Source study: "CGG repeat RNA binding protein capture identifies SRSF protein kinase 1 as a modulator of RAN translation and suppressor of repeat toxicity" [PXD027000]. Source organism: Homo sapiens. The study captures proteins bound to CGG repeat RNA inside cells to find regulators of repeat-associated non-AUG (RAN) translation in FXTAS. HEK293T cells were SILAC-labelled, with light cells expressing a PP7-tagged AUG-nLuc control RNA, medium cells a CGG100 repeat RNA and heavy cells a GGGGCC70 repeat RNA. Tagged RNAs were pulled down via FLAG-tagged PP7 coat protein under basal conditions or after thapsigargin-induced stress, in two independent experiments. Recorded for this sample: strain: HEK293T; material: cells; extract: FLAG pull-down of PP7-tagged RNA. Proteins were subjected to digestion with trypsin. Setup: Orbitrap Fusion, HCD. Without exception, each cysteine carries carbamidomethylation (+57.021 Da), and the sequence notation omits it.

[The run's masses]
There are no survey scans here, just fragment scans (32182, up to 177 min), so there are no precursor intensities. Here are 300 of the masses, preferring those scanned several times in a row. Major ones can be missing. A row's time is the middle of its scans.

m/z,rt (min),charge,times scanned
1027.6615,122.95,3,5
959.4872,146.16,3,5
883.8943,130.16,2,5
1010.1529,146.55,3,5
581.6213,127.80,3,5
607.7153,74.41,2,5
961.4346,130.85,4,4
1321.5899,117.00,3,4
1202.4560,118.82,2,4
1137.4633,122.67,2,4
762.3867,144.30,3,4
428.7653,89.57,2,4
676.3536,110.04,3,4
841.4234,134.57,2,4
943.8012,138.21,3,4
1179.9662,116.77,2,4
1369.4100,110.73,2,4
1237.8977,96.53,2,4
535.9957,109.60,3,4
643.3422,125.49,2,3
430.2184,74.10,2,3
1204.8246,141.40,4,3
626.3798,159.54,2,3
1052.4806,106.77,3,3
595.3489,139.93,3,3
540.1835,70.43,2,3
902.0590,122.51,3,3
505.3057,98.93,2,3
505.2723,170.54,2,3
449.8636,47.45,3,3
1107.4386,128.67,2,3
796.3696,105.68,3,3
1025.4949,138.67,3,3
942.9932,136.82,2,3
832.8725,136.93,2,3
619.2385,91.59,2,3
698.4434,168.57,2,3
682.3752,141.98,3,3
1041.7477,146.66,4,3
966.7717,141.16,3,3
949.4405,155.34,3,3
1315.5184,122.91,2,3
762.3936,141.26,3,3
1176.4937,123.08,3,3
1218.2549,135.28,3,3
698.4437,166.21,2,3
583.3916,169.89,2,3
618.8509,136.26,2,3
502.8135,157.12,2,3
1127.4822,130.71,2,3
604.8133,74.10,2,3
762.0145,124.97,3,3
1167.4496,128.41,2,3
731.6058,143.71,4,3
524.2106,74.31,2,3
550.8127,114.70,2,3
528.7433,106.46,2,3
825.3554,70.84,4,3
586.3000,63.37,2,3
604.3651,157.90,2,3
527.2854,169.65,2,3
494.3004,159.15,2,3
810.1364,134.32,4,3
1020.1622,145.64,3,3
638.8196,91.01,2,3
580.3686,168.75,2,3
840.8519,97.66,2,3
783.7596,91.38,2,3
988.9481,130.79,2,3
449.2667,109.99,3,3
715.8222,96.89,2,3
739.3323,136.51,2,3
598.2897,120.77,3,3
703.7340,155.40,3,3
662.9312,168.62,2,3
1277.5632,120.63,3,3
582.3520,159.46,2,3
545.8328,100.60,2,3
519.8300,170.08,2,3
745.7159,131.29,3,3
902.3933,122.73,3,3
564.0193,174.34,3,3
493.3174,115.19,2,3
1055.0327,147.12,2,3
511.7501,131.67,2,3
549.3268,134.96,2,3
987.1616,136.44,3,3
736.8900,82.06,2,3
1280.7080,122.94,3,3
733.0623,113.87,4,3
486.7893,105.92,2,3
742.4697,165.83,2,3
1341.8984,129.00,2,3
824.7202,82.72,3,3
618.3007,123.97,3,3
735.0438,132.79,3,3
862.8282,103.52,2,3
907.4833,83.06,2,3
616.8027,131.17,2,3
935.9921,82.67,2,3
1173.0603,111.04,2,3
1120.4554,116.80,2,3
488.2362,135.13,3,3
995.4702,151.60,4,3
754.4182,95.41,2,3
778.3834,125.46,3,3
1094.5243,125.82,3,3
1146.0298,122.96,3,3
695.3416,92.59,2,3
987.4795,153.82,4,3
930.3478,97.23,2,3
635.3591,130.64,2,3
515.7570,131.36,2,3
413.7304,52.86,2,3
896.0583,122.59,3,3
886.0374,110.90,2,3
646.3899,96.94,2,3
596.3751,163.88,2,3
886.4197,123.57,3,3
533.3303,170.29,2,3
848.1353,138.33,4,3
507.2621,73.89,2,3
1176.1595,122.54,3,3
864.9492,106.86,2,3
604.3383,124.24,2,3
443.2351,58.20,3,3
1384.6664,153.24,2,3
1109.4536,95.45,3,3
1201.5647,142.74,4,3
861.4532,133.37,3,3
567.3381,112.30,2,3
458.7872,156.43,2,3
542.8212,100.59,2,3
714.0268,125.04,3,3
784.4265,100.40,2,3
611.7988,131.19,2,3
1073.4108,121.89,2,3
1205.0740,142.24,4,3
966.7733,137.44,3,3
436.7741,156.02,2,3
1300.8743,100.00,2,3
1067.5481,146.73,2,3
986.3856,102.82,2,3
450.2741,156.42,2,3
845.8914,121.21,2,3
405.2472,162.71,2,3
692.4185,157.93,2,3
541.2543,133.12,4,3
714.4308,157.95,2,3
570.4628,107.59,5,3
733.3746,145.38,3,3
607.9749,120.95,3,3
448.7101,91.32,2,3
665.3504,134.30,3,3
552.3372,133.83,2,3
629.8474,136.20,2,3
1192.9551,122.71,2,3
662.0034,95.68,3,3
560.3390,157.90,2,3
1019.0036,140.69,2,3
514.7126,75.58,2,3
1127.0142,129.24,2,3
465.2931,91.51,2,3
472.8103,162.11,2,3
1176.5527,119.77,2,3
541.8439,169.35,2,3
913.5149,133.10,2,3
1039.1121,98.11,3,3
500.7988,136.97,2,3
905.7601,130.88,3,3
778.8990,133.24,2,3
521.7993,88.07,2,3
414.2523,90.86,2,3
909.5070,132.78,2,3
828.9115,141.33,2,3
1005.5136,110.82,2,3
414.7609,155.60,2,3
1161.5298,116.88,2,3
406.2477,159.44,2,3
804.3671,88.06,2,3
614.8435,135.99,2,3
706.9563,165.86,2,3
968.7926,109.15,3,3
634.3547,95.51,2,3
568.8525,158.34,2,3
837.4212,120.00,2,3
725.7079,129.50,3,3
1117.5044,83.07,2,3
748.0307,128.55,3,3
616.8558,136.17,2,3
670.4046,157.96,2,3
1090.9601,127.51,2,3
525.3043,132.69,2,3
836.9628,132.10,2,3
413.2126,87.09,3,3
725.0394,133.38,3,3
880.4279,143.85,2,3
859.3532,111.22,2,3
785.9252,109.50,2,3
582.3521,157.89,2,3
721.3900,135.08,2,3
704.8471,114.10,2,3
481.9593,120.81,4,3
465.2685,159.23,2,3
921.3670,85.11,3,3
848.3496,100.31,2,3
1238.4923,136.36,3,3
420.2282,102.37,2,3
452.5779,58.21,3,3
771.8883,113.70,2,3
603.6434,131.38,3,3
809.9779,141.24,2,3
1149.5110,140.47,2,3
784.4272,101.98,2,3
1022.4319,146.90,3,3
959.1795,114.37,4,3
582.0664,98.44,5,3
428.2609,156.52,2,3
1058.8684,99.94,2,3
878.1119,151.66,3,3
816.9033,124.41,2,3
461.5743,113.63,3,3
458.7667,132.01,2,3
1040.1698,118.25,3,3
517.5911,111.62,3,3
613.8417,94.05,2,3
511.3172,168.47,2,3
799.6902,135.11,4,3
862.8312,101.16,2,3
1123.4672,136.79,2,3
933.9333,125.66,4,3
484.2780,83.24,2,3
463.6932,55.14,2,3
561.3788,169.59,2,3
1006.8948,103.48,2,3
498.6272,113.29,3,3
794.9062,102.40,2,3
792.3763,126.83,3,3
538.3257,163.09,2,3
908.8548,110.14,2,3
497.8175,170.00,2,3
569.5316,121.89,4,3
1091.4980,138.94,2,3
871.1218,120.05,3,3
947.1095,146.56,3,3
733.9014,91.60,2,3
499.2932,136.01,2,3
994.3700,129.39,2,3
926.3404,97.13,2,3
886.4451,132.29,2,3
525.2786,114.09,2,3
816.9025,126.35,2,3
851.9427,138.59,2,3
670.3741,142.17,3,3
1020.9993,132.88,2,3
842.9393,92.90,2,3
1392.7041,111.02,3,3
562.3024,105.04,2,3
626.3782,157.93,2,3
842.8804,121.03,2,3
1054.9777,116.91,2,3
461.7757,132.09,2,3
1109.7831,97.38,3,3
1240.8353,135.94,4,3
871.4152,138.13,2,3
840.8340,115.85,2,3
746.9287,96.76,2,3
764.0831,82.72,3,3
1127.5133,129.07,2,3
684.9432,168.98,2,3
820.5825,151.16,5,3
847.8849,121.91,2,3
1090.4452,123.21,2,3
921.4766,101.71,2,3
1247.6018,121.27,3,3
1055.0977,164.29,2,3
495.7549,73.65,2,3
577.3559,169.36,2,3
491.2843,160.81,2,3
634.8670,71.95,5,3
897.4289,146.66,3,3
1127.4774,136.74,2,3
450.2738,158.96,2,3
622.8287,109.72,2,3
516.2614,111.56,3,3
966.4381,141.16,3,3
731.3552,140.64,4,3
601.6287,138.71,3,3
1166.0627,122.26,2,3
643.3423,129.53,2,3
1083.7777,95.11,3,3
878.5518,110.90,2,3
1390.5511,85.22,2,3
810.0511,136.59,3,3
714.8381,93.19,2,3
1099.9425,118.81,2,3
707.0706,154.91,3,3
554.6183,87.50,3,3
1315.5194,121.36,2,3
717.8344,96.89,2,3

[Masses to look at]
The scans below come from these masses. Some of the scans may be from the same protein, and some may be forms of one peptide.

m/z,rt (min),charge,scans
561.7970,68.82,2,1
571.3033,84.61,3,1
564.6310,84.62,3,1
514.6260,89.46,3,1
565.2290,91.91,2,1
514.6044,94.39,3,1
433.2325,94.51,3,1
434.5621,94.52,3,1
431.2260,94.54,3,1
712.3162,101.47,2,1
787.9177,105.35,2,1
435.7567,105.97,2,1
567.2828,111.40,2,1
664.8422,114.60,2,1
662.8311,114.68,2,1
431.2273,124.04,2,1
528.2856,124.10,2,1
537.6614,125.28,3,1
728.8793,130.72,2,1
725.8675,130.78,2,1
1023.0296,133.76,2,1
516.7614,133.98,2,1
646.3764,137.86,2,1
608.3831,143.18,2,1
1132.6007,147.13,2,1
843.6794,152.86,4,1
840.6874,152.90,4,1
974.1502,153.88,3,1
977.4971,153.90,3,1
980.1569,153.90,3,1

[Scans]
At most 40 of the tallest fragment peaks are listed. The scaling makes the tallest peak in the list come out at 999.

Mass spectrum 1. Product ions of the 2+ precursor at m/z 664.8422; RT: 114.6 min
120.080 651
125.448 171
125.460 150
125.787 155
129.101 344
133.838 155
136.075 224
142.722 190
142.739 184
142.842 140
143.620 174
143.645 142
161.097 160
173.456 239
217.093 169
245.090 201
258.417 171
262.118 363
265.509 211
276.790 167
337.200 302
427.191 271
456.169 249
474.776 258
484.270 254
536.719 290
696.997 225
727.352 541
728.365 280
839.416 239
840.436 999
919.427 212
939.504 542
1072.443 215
Assigned peaks:
  840.436 y7
  120.080 imm. F
  939.504 y8
  727.352 y6
  262.118 b2
  337.200 y3
  484.270 y4
  245.090 b2-NH3
Proposed sequence: FNQVLDQFGEK(+4)
Probability: 99%
Close rivals: none found
From: 26S proteasome non-ATPase regulatory subunit 3 (PSMD3, O43242)

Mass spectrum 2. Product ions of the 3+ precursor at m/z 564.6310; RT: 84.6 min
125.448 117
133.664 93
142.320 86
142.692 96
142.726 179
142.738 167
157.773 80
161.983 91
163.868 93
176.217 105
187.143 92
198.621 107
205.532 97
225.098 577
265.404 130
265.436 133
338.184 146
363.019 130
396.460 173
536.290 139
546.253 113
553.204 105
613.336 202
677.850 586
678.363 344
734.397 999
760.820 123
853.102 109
Assigned peaks:
  734.397 y12(2+)
  677.850 y11(2+)
  225.098 b2
  613.336 y10(2+)
  338.184 b3
Proposed sequence: SHLEVPLEENVNRR
Probability: 60%
Close rivals: none found
From: Coiled-coil domain-containing protein 124 (CCDC124, Q96CT7), if the peptide is right

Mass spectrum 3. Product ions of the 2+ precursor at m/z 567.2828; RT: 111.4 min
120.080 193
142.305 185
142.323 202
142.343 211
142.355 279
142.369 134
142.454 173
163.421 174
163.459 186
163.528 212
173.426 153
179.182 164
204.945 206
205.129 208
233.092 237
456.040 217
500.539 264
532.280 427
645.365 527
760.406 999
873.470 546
Assigned peaks:
  760.406 y6
  873.470 y7
  645.365 y5
  532.280 y4
  233.092 a2
Proposed sequence: EMIDIYSTR(+6)
Probability: 99%
Close rivals: none found
From: 26S proteasome non-ATPase regulatory subunit 3 (PSMD3, O43242)

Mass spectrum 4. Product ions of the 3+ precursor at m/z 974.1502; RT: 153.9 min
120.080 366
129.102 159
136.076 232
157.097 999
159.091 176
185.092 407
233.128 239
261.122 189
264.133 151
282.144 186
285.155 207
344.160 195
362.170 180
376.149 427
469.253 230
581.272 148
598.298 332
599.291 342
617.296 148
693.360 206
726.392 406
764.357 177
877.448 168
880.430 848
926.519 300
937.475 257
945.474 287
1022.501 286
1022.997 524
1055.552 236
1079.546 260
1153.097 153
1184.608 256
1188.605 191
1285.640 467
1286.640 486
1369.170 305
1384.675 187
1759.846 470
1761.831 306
Assigned peaks:
  157.097 a2
  880.430 y14(2+)
  1022.997 y17(2+) 13C
  1286.640 y10 13C
  1759.846 y14
  1285.640 y10
  376.149 PYD internal
  185.092 b2
  726.392 y5
  120.080 imm. F
  599.291 b6-H2O
  598.298 y4
  926.519 y7
  1022.501 y17(2+)
  1184.608 y9
  233.128 PY-CO internal
  1055.552 y8
  136.076 imm. Y
  469.253 y3
  285.155 LGN internal
  693.360 PYTAFL internal
  344.160 PYT-H2O internal
  261.122 PY internal
  282.144 b3
  362.170 PYT internal
  764.357 b7
  877.448 b8
  264.133 b3-H2O
  617.296 b6
  581.272 y4-NH3
Proposed sequence: SPPYTAFLGNLPYDVTEESIKEFFR
Probability: 99%
Close rivals: none found
From: Eukaryotic translation initiation factor 4B (EIF4B, P23588)

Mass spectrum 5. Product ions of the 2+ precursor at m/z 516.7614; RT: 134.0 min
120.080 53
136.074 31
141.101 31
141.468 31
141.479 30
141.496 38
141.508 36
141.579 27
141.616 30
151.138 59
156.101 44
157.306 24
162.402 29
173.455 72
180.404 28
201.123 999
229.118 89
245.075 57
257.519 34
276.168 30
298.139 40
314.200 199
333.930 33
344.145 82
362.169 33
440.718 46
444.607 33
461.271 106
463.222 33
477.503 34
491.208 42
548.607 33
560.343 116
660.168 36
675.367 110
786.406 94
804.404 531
Assigned peaks:
  201.123 a2
  804.404 y6
  314.200 y2
  560.343 y4
  675.367 y5
  461.271 y3
  229.118 b2
  344.145 EDV internal
  151.138 y1
  245.075 ED internal
  120.080 imm. F
  362.169 DVF internal
  136.074 imm. Y
Proposed sequence: DIEDVFYK(+4)
Probability: 99%
Close rivals: none found
From: Serine/arginine-rich splicing factor 1 (SRSF1, Q07955)

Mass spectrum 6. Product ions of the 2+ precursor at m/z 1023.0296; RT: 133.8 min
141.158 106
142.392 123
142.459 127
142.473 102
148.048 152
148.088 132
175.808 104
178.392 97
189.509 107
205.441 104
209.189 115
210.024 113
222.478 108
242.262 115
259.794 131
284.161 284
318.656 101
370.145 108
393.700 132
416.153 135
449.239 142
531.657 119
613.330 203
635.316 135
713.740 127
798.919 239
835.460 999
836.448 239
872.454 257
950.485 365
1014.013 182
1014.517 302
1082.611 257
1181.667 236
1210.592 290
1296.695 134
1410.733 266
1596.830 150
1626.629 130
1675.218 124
Assigned peaks:
  835.460 y7
  950.485 y8
  1014.517 precursor-NH3(2+)
  1210.592 b10
  284.161 b3-H2O
  1410.733 y12
  872.454 y14(2+)
  1082.611 y9
  798.919 y13(2+)
  1181.667 y10
  1014.013 precursor-H2O(2+)
  1596.830 y13
  449.239 b4
  635.316 b5
  416.153 WND internal
  1296.695 y11
Proposed sequence: TSIFWNDVK(+4)DPVSIEER(+6)
Probability: 99%
Close rivals: none found
From: Eukaryotic translation initiation factor 3 subunit B (EIF3B, P55884)

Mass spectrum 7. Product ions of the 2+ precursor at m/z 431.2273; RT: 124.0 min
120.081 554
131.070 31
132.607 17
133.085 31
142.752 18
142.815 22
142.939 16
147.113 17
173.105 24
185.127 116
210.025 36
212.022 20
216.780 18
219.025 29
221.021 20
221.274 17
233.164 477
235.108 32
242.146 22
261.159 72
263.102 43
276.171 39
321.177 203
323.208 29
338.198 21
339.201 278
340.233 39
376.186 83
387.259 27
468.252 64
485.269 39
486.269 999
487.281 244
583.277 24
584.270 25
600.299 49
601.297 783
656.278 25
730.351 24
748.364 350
Assigned peaks:
  486.269 y4
  601.297 y5
  120.081 imm. F
  233.164 a2
  748.364 y6
  339.201 y3
  185.127 y1
  376.186 b3
  261.159 b2
  263.102 FD internal
  235.108 FD-CO internal
  584.270 y5-NH3
  730.351 y6-H2O
  242.146 y2
Proposed sequence: LFDFPGR(+10)
Probability: 99%
Close rivals: none found
From: Protein RCC2 (RCC2, Q9P258)

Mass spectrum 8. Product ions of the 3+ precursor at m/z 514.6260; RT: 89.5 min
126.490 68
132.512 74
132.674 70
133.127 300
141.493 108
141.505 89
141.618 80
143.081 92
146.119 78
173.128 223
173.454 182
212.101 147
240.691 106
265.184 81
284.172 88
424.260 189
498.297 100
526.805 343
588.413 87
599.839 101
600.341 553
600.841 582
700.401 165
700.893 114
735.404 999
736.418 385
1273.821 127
Assigned peaks:
  735.404 y7
  600.841 y12(2+) 13C
  600.341 y12(2+)
  526.805 y11(2+)
  424.260 y4
  700.401 y14(2+)
  212.101 b3-H2O
  498.297 y10(2+)
  143.081 b2
Proposed sequence: AASIFGGAK(+4)PVDTAAR(+6)
Probability: 90%
Close rivals: none found
From: Eukaryotic translation initiation factor 4B (EIF4B, P23588)

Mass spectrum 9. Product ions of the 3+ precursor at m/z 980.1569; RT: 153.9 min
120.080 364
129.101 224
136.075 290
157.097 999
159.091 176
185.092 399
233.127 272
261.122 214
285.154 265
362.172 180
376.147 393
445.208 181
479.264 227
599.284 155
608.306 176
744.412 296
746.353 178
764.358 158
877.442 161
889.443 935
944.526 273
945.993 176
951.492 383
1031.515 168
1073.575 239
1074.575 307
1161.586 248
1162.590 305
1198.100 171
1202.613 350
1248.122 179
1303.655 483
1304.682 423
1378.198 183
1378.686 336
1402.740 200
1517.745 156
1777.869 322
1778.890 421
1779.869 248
Against scan 4, the neutral mass is about 18.02 Da heavier. Recurring here: scan 4's b2, b7 and b8. Shifted by that mass: scan 4's y5 to 744.412, y7 to 944.526, y8 to 1073.575, y9 to 1202.613, y10 to 1303.655.
Assigned peaks:
  157.097 a2
  889.443 y14(2+)
  1303.655 y10
  185.092 b2
  376.147 PYD internal
  120.080 imm. F
  1202.613 y9
  1777.869 y14
  1074.575 y8 13C
  1162.590 b11 13C
  744.412 y5
  136.075 imm. Y
  944.526 y7
  233.127 PY-CO internal
  285.154 LGN internal
  1161.586 b11
  1073.575 y8
  479.264 y3
  261.122 PY internal
  1402.740 y11
  445.208 b4
  362.172 PYT internal
  746.353 b7-H2O
  608.306 y4
  945.993 y15(2+)
  1031.515 y17(2+)
  877.442 b8
  764.358 b7
  1517.745 y12
  599.284 b6-H2O
Proposed sequence: SPPYTAFLGNLPYDVTEESIK(+8)EFFR(+10)
Probability: 99%
Close rivals: none found
From: Eukaryotic translation initiation factor 4B (EIF4B, P23588)

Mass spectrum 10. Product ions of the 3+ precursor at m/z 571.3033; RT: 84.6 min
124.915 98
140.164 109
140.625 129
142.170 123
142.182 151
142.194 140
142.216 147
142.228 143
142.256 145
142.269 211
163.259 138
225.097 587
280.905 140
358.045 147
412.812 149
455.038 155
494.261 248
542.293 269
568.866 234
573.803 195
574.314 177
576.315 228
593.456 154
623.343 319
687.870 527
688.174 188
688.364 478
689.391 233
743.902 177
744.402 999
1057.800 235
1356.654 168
Assigned peaks:
  744.402 y12(2+)
  225.097 b2
  687.870 y11(2+)
  623.343 y10(2+)
  542.293 y13(3+)
  573.803 y9(2+)
Proposed sequence: SHLEVPLEENVNR(+10)R(+10)
Probability: 85%
Close rivals: none found
From: Coiled-coil domain-containing protein 124 (CCDC124, Q96CT7)

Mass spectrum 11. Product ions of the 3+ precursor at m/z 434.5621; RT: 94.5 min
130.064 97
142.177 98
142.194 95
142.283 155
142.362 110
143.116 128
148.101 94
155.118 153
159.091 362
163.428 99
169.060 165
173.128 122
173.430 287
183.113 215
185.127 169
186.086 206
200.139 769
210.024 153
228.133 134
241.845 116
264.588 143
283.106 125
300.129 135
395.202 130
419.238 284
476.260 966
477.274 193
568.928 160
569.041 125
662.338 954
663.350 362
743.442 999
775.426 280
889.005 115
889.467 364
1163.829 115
Assigned peaks:
  476.260 y4
  662.338 y5
  200.139 a2
  889.467 y7
  159.091 imm. W
  419.238 y3
  775.426 y6
  186.086 GQ internal
  185.127 y1
  300.129 GQN internal
  228.133 b2
  395.202 b4-H2O
Proposed sequence: NLGQNLWGPHR(+10)
Probability: 99%
Close rivals: none found
From: Protein RCC2 (RCC2, Q9P258)

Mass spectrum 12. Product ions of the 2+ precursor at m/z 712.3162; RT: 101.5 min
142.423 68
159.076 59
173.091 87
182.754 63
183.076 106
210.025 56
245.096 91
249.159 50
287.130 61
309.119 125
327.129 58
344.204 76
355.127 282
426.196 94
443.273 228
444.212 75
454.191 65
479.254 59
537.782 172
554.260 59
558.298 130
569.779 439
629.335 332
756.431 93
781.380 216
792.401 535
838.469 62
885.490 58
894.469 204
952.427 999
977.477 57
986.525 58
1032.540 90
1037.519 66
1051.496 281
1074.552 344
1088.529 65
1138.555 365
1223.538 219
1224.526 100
Assigned peaks:
  952.427 y7
  792.401 y6
  629.335 y5
  355.127 b4-H2O
  1051.496 y8
  443.273 y3
  1223.538 y10
  558.298 y4
  183.076 b2-H2O
  173.091 a2
  344.204 y2
  454.191 b5-H2O
Proposed sequence: EAGDVCYADVYR(+6)
Probability: 99%
Close rivals: none found
From: Serine/arginine-rich splicing factor 1 (SRSF1, Q07955)

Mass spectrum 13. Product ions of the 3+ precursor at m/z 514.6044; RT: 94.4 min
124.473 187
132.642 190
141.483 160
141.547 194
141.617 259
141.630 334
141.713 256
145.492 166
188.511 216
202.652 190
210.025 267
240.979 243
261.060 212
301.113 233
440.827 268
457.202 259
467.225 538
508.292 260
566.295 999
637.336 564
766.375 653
Assigned peaks:
  566.295 b5
  766.375 y6
  637.336 y5
  467.225 b4
  508.292 y4
  457.202 ENVN internal
Proposed sequence: SHLEVPLEENVNR(+6)
Probability: 90%
Close rivals: none found
From: Coiled-coil domain-containing protein 124 (CCDC124, Q96CT7)

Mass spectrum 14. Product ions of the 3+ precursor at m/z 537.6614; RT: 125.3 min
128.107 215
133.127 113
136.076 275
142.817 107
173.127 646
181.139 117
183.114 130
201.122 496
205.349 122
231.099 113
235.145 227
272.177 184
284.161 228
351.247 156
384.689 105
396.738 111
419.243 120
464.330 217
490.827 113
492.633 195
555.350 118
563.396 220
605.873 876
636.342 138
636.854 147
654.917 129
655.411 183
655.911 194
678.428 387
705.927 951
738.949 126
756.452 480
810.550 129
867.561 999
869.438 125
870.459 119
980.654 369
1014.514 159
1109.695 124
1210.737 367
Assigned peaks:
  867.561 y8
  705.927 y13(2+)
  605.873 y11(2+)
  173.127 a2
  201.122 b2
  756.452 y14(2+)
  678.428 y6
  980.654 y9
  1210.737 y11
  284.161 b3-H2O
  563.396 y5
  464.330 y4
  655.911 y12(2+) 13C
  655.411 y12(2+)
  351.247 y3
  183.114 b2-H2O
  810.550 y7
  1109.695 y10
  555.350 y10(2+)
  181.139 y1
  490.827 y9(2+)
  231.099 TE internal
Proposed sequence: VTTVTEIGK(+4)DVIGLR(+6)
Probability: 99%
Close rivals: none found
From: Coatomer subunit alpha (COPA, P53621)

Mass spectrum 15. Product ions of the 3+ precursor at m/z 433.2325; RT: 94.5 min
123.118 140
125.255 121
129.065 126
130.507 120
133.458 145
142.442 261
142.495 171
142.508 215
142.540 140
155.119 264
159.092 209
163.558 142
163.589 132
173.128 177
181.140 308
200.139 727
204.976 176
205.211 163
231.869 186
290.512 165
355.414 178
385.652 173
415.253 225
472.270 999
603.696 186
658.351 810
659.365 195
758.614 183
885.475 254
Relative to scan 11, the neutral mass is about 3.99 Da lighter. Shifted by that mass: that scan's y1 to 181.140, y3 to 415.253, y4 to 472.270, y5 to 658.351, y7 to 885.475.
Assigned peaks:
  472.270 y4
  658.351 y5
  200.139 a2
  181.140 y1
  885.475 y7
  415.253 y3
  159.092 imm. W
Proposed sequence: NLGQNLWGPHR(+6)
Probability: 99%
Close rivals: none found
From: Protein RCC2 (RCC2, Q9P258)

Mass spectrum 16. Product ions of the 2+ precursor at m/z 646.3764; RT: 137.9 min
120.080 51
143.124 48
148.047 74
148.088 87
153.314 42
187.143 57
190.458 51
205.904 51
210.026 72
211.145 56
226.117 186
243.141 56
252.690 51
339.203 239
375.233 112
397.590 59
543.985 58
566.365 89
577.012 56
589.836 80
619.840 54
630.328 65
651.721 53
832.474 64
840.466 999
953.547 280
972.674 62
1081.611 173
Assigned peaks:
  840.466 y7
  953.547 y8
  339.203 b3
  226.117 PQ internal
  1081.611 y9
  589.836 y10(2+)
  630.328 y5
  211.145 b2
  120.080 imm. F
Proposed sequence: LPQLPITNFSR(+6)
Probability: 99%
Close rivals: none found
From: Filamin-A (FLNA, P21333)

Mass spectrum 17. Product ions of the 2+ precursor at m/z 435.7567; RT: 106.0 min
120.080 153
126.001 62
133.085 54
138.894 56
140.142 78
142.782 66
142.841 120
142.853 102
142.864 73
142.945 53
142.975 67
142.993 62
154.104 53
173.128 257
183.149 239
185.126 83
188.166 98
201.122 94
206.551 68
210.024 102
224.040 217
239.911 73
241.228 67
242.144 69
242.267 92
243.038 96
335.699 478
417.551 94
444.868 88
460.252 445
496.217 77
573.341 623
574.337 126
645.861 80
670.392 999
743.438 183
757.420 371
Assigned peaks:
  670.392 y5
  573.341 y4
  335.699 y5(2+)
  460.252 y3
  757.420 y6
  173.128 a2
  120.080 imm. F
  201.122 b2
  185.126 y1
Proposed sequence: ISPLQFR(+10)
Probability: 99%
Close rivals: none found
From: Coatomer subunit alpha (COPA, P53621) (or a close relative)

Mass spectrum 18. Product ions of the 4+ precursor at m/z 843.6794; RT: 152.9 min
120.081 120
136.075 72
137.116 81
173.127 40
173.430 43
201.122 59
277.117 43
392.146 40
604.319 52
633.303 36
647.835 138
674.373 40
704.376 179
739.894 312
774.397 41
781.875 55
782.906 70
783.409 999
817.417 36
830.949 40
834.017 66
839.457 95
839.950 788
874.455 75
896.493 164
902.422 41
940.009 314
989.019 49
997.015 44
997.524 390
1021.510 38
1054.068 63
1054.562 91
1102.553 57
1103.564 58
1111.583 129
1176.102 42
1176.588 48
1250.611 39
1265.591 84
Assigned peaks:
  783.409 y14(2+)
  839.950 y15(2+)
  997.524 y18(2+)
  940.009 y17(2+)
  739.894 y13(2+)
  704.376 y12(2+)
  896.493 y16(2+)
  647.835 y11(2+)
  1111.583 y20(2+)
  120.081 imm. F
  1054.562 y19(2+) 13C
  1265.591 b11
  874.455 b8
  136.075 imm. Y
  1054.068 y19(2+)
  201.122 SL internal
  781.875 b14-H2O(2+)
  604.319 y10(2+)
  989.019 y18-NH3(2+)
  277.117 EF internal
  1176.102 y21(2+)
  774.397 y14-H2O(2+)
  830.949 y15-H2O(2+)
  392.146 FED internal
  674.373 b6
  173.127 SL-CO internal
  633.303 b11(2+)
Proposed sequence: LK(+8)GFGYAEFEDLDSLLSALSLNEESLGNR(+10)R(+10)
Probability: 90%
Close rivals: none found
From: Eukaryotic translation initiation factor 4B (EIF4B, P23588)

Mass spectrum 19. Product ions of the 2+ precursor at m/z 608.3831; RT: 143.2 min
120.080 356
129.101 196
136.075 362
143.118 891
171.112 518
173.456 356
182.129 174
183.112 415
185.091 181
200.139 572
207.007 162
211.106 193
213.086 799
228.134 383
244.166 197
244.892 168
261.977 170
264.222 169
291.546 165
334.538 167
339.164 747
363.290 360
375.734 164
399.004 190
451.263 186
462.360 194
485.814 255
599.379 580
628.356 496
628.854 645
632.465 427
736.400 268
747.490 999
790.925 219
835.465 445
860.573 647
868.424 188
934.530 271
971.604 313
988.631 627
Assigned peaks:
  747.490 y7
  143.118 GL-CO internal
  339.164 b3-NH3
  860.573 y8
  988.631 y9
  599.379 precursor-H2O(2+)
  200.139 a2
  171.112 GL internal
  835.465 b8-H2O
  632.465 y6
  228.134 b2
  363.290 y3
  971.604 y9-NH3
  934.530 b9-H2O
  736.400 b7-H2O
  485.814 y9-H2O(2+)
  462.360 y4
  211.106 b2-NH3
  451.263 b4-H2O
  264.222 y2
Proposed sequence: QVQIDGLVVLK(+4)
Probability: 99%
Close rivals: none found
From: Eukaryotic translation initiation factor 3 subunit H (EIF3H, O15372)

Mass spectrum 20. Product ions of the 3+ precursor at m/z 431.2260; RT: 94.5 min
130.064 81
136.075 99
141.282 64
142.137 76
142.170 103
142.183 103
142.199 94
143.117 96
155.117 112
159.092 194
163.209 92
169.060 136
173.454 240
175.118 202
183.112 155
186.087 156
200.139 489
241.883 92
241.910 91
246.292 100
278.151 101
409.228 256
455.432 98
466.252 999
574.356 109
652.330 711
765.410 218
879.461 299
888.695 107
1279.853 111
Against scan 15, the neutral mass is about 6.02 Da lighter. Moved by the same mass: that scan's y1 to 175.118, y3 to 409.228, y4 to 466.252, y5 to 652.330, y7 to 879.461.
Assigned peaks:
  466.252 y4
  652.330 y5
  200.139 a2
  879.461 y7
  409.228 y3
  765.410 y6
  175.118 y1
  159.092 imm. W
  186.087 GQ internal
Proposed sequence: NLGQNLWGPHR
Probability: 99%
Close rivals: none found
From: Protein RCC2 (RCC2, Q9P258)

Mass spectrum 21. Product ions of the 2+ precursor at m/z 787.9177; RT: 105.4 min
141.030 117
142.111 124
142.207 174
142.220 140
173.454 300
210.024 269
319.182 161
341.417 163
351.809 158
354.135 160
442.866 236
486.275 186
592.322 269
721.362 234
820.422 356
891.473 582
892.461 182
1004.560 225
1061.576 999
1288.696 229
Assigned peaks:
  1061.576 y11
  891.473 y9
  820.422 y8
  592.322 y6
  721.362 y7
  1288.696 y14
  1004.560 y10
Proposed sequence: GAGTGGLGLAVEGPSEAK(+4)
Probability: 90%
Close rivals: none found
From: Filamin-A (FLNA, P21333)

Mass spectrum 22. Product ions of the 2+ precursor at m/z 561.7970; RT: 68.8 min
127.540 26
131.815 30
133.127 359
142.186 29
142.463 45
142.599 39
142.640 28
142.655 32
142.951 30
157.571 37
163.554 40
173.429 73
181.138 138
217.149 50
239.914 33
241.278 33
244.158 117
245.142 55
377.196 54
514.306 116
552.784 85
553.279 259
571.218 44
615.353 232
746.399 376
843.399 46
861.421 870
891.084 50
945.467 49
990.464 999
Assigned peaks:
  990.464 y8
  861.421 y7
  746.399 y6
  553.279 precursor-NH3(2+)
  615.353 y5
  181.138 y1
  244.158 b2-H2O
  514.306 y4
  552.784 precursor-H2O(2+)
  245.142 b2-NH3
  377.196 b3
Proposed sequence: K(+4)EDMTYAVR(+6)
Probability: 99%
Close rivals: none found
From: Serine/arginine-rich splicing factor 1 (SRSF1, Q07955)

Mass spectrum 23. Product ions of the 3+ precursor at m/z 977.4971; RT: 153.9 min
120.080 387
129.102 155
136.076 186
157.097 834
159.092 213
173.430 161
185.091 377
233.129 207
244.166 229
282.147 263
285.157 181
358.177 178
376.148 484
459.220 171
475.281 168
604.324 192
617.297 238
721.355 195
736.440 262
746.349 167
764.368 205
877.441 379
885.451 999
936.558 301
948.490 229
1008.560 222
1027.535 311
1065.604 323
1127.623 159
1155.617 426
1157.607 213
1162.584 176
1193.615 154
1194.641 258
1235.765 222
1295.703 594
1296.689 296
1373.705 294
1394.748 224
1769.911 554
Against scan 4, the neutral mass is about 10.04 Da heavier. Recurring here: scan 4's b2, b3, b6, b7 and b8. Moved by the same mass: that scan's y5 to 736.440, y7 to 936.558, y8 to 1065.604, y9 to 1194.641, y10 to 1295.703.
Assigned peaks:
  885.451 y14(2+)
  157.097 a2
  1295.703 y10
  1769.911 y14
  120.080 imm. F
  877.441 b8
  185.091 b2
  1065.604 y8
  1027.535 y17(2+)
  936.558 y7
  1373.705 y23(2+)
  282.147 b3
  736.440 y5
  1194.641 y9
  617.297 b6
  948.490 y24(3+)
  1394.748 y11
  1157.607 y19(2+)
  764.368 b7
  604.324 y4
  136.076 imm. Y
  285.157 LGN internal
  358.177 PPY internal
  475.281 y3
  746.349 b7-H2O
Proposed sequence: SPPYTAFLGNLPYDVTEESIK(+4)EFFR(+6)
Probability: 99%
Close rivals: none found
From: Eukaryotic translation initiation factor 4B (EIF4B, P23588)

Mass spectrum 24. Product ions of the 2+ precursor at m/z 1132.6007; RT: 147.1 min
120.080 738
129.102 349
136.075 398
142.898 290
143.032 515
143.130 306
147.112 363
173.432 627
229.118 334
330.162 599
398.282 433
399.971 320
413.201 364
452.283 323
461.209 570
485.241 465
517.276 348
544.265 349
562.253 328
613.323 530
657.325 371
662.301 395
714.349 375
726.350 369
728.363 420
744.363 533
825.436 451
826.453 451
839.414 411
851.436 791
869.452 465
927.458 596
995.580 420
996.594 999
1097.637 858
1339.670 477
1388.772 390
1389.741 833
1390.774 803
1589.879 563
Assigned peaks:
  996.594 y9
  1097.637 y10
  1389.741 y12
  330.162 TLD internal
  461.209 b4
  1589.879 y14
  744.363 b7-H2O
  398.282 y3
  136.075 imm. Y
  657.325 b6-H2O
  562.253 b5
Proposed sequence: MTLDTLSIYETPSMGLLDK(+4)K(+4)
Probability: 90%
Close rivals: none found
From: Eukaryotic translation initiation factor 3 subunit B (EIF3B, P55884)

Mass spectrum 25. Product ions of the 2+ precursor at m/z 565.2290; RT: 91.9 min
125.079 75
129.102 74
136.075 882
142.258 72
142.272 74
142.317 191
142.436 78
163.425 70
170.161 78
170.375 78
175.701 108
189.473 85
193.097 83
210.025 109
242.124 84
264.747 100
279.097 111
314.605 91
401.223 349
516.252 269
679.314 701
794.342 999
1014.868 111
Assigned peaks:
  794.342 y6
  136.075 imm. Y
  679.314 y5
  401.223 y3
  516.252 y4
  279.097 YD internal
Proposed sequence: DGYDYDGYR(+6)
Probability: 99%
Close rivals: none found
From: Serine/arginine-rich splicing factor 1 (SRSF1, Q07955)

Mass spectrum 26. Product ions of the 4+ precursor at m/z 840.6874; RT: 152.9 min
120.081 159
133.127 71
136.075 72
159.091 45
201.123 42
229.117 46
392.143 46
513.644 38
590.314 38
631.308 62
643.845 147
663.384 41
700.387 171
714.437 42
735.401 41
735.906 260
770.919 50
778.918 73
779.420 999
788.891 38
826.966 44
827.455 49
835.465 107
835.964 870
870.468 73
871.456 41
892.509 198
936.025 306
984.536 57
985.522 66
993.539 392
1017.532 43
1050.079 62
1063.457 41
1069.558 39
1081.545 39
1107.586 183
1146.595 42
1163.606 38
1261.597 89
Assigned peaks:
  779.420 y14(2+)
  835.964 y15(2+)
  993.539 y18(2+)
  936.025 y17(2+)
  735.906 y13(2+)
  892.509 y16(2+)
  1107.586 y20(2+)
  700.387 y12(2+)
  120.081 imm. F
  643.845 y11(2+)
  1261.597 b11
  870.468 b8
  136.075 imm. Y
  1050.079 y19(2+)
  631.308 b11(2+)
  984.536 y18-H2O(2+)
  770.919 y14-NH3(2+)
  827.455 y15-NH3(2+)
  392.143 FED internal
  229.117 DL internal
  826.966 y15-H2O(2+)
  1017.532 b9
  1146.595 b10
  714.437 y6
  201.123 SL internal
  1069.558 y9-NH3
  1163.606 y21-NH3(2+)
  788.891 b14(2+)
Proposed sequence: LK(+4)GFGYAEFEDLDSLLSALSLNEESLGNR(+6)R(+6)
Probability: 90%
Close rivals: none found
From: Eukaryotic translation initiation factor 4B (EIF4B, P23588)

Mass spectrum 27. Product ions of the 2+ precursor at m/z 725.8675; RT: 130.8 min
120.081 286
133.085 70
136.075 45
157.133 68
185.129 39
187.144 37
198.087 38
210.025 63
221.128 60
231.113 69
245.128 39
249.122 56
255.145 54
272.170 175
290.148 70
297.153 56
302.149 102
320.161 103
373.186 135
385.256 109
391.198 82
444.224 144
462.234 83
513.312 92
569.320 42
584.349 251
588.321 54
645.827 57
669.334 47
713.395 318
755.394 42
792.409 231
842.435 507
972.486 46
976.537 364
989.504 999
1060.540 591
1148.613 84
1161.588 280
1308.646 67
Assigned peaks:
  989.504 y8
  1060.540 y9
  842.435 y7
  713.395 y6
  120.081 imm. F
  1161.588 y10
  584.349 y5
  272.170 y2
  444.224 b5-H2O
  373.186 b4-H2O
  385.256 y3
  320.161 AFT internal
  302.149 AFT-H2O internal
  513.312 y4
  462.234 b5
  391.198 b4
  290.148 b3
  231.113 FT-H2O internal
  1308.646 y11
  221.128 FT-CO internal
  645.827 y11-H2O(2+)
  249.122 FT internal
  255.145 y2-NH3
  972.486 y8-NH3
Proposed sequence: AAFTAFEEAQLPR
Probability: 99%
Close rivals: none found
From: Coiled-coil domain-containing protein 124 (CCDC124, Q96CT7)

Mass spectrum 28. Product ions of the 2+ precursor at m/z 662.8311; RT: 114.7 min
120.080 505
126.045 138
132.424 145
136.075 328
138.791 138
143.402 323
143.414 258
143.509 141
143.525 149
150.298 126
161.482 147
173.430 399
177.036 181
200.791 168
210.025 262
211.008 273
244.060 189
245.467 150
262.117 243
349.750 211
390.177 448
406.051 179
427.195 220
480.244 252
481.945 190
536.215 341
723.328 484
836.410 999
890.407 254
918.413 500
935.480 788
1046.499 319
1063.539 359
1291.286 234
Against scan 1, this peptide measures about 4.02 Da lighter. The peaks in common include that scan's b2. Moved by the same mass: scan 1's y4 to 480.244, y6 to 723.328, y7 to 836.410, y8 to 935.480.
Assigned peaks:
  836.410 y7
  935.480 y8
  120.080 imm. F
  723.328 y6
  390.177 b3
  1063.539 y9
  480.244 y4
  262.117 b2
Proposed sequence: FNQVLDQFGEK
Probability: 99%
Close rivals: none found
From: 26S proteasome non-ATPase regulatory subunit 3 (PSMD3, O43242)

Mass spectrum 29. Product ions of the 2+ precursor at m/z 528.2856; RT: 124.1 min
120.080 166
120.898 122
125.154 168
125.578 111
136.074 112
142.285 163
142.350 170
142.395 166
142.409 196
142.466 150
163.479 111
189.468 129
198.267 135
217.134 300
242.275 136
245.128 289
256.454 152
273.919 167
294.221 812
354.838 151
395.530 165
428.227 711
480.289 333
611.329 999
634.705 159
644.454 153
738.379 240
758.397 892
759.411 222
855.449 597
Assigned peaks:
  611.329 y5
  758.397 y6
  294.221 y2
  428.227 y7(2+)
  855.449 y7
  480.289 y4
  217.134 PF-CO internal
  245.128 PF internal
  120.080 imm. F
Proposed sequence: LSPFMADIR(+6)
Probability: 99%
Close rivals: none found
From: Filamin-A (FLNA, P21333)

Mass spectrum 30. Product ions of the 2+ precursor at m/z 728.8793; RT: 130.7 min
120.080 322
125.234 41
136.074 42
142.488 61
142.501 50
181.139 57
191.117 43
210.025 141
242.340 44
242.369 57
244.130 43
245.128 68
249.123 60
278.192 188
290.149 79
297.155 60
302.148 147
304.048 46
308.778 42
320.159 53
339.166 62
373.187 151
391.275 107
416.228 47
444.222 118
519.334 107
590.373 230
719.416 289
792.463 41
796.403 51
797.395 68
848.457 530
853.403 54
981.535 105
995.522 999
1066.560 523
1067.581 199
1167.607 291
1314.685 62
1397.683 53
Compared with scan 27, this peptide measures about 6.02 Da heavier. Recurring here: scan 27's b3. Shifted by that mass: that scan's y2 to 278.192, y3 to 391.275, y4 to 519.334, y5 to 590.373, y6 to 719.416.
Assigned peaks:
  995.522 y8
  848.457 y7
  1066.560 y9
  120.080 imm. F
  1167.607 y10
  719.416 y6
  590.373 y5
  278.192 y2
  373.187 b4-H2O
  302.148 AFT-H2O internal
  444.222 b5-H2O
  519.334 y4
  391.275 y3
  290.149 b3
  1314.685 y11
  249.123 FT internal
  181.139 y1
  320.159 AFT internal
Proposed sequence: AAFTAFEEAQLPR(+6)
Probability: 99%
Close rivals: none found
From: Coiled-coil domain-containing protein 124 (CCDC124, Q96CT7)

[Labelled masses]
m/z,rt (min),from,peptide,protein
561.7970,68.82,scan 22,K(+4)EDMTYAVR(+6),SRSF1
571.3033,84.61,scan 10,SHLEVPLEENVNR(+10)R(+10),CCDC124
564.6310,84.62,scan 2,SHLEVPLEENVNRR (uncertain),"CCDC124, if the peptide is right"
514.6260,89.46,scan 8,AASIFGGAK(+4)PVDTAAR(+6),EIF4B
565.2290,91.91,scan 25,DGYDYDGYR(+6),SRSF1
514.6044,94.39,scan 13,SHLEVPLEENVNR(+6),CCDC124
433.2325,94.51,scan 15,NLGQNLWGPHR(+6),RCC2
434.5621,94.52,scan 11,NLGQNLWGPHR(+10),RCC2
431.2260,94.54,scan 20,NLGQNLWGPHR,RCC2
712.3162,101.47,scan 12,EAGDVCYADVYR(+6),SRSF1
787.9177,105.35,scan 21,GAGTGGLGLAVEGPSEAK(+4),FLNA
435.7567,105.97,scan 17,ISPLQFR(+10),COPA (or a close relative)
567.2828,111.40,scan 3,EMIDIYSTR(+6),PSMD3
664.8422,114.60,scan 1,FNQVLDQFGEK(+4),PSMD3
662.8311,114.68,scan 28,FNQVLDQFGEK,PSMD3
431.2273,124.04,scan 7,LFDFPGR(+10),RCC2
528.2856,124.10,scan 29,LSPFMADIR(+6),FLNA
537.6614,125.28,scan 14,VTTVTEIGK(+4)DVIGLR(+6),COPA
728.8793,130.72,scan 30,AAFTAFEEAQLPR(+6),CCDC124
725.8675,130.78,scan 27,AAFTAFEEAQLPR,CCDC124
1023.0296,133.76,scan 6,TSIFWNDVK(+4)DPVSIEER(+6),EIF3B
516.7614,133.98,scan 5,DIEDVFYK(+4),SRSF1
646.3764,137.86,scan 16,LPQLPITNFSR(+6),FLNA
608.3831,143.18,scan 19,QVQIDGLVVLK(+4),EIF3H
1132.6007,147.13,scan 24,MTLDTLSIYETPSMGLLDK(+4)K(+4),EIF3B
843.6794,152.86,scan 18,LK(+8)GFGYAEFEDLDSLLSALSLNEESLGNR(+10)R(+10),EIF4B
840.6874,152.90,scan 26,LK(+4)GFGYAEFEDLDSLLSALSLNEESLGNR(+6)R(+6),EIF4B
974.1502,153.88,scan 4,SPPYTAFLGNLPYDVTEESIKEFFR,EIF4B
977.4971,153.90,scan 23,SPPYTAFLGNLPYDVTEESIK(+4)EFFR(+6),EIF4B
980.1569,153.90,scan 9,SPPYTAFLGNLPYDVTEESIK(+8)EFFR(+10),EIF4B

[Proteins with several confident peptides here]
- Scans 1, 3 and 28: 2 peptides of 26S proteasome non-ATPase regulatory subunit 3 (PSMD3, O43242). These scans cover residues 375-385 and 462-470 of its 534 residues.
- Scans 4, 8, 9, 18, 23 and 26: 3 peptides of Eukaryotic translation initiation factor 4B (EIF4B, P23588). These scans cover residues 93-117, 136-165 and 357-372 of its 611 residues.
- Scans 5, 12, 22 and 25: 4 peptides of Serine/arginine-rich splicing factor 1 (SRSF1, Q07955). These scans cover residues 31-38, 75-83, 143-154 and 165-173 of its 248 residues.
- Scans 6 and 24: 2 peptides of Eukaryotic translation initiation factor 3 subunit B (EIF3B, P55884). These scans cover residues 316-332 and 441-460 of its 814 residues.
- Scans 7, 11, 15 and 20: 2 peptides of Protein RCC2 (RCC2, Q9P258). These scans cover residues 131-141 and 378-384 of its 522 residues.
- Scans 10, 13, 27 and 30: 3 peptides of Coiled-coil domain-containing protein 124 (CCDC124, Q96CT7). These scans cover residues 122-135 and 171-183 of its 223 residues. Scan 2 may belong here too.
- Scans 14 and 17: 2 peptides of Coatomer subunit alpha (COPA, P53621). These scans cover residues 1203-1224 of its 1224 residues. 1 of the peptides could also come from a close relative.
- Scans 16, 21 and 29: 3 peptides of Filamin-A (FLNA, P21333). These scans cover residues 180-190, 656-664 and 1382-1399 of its 2647 residues.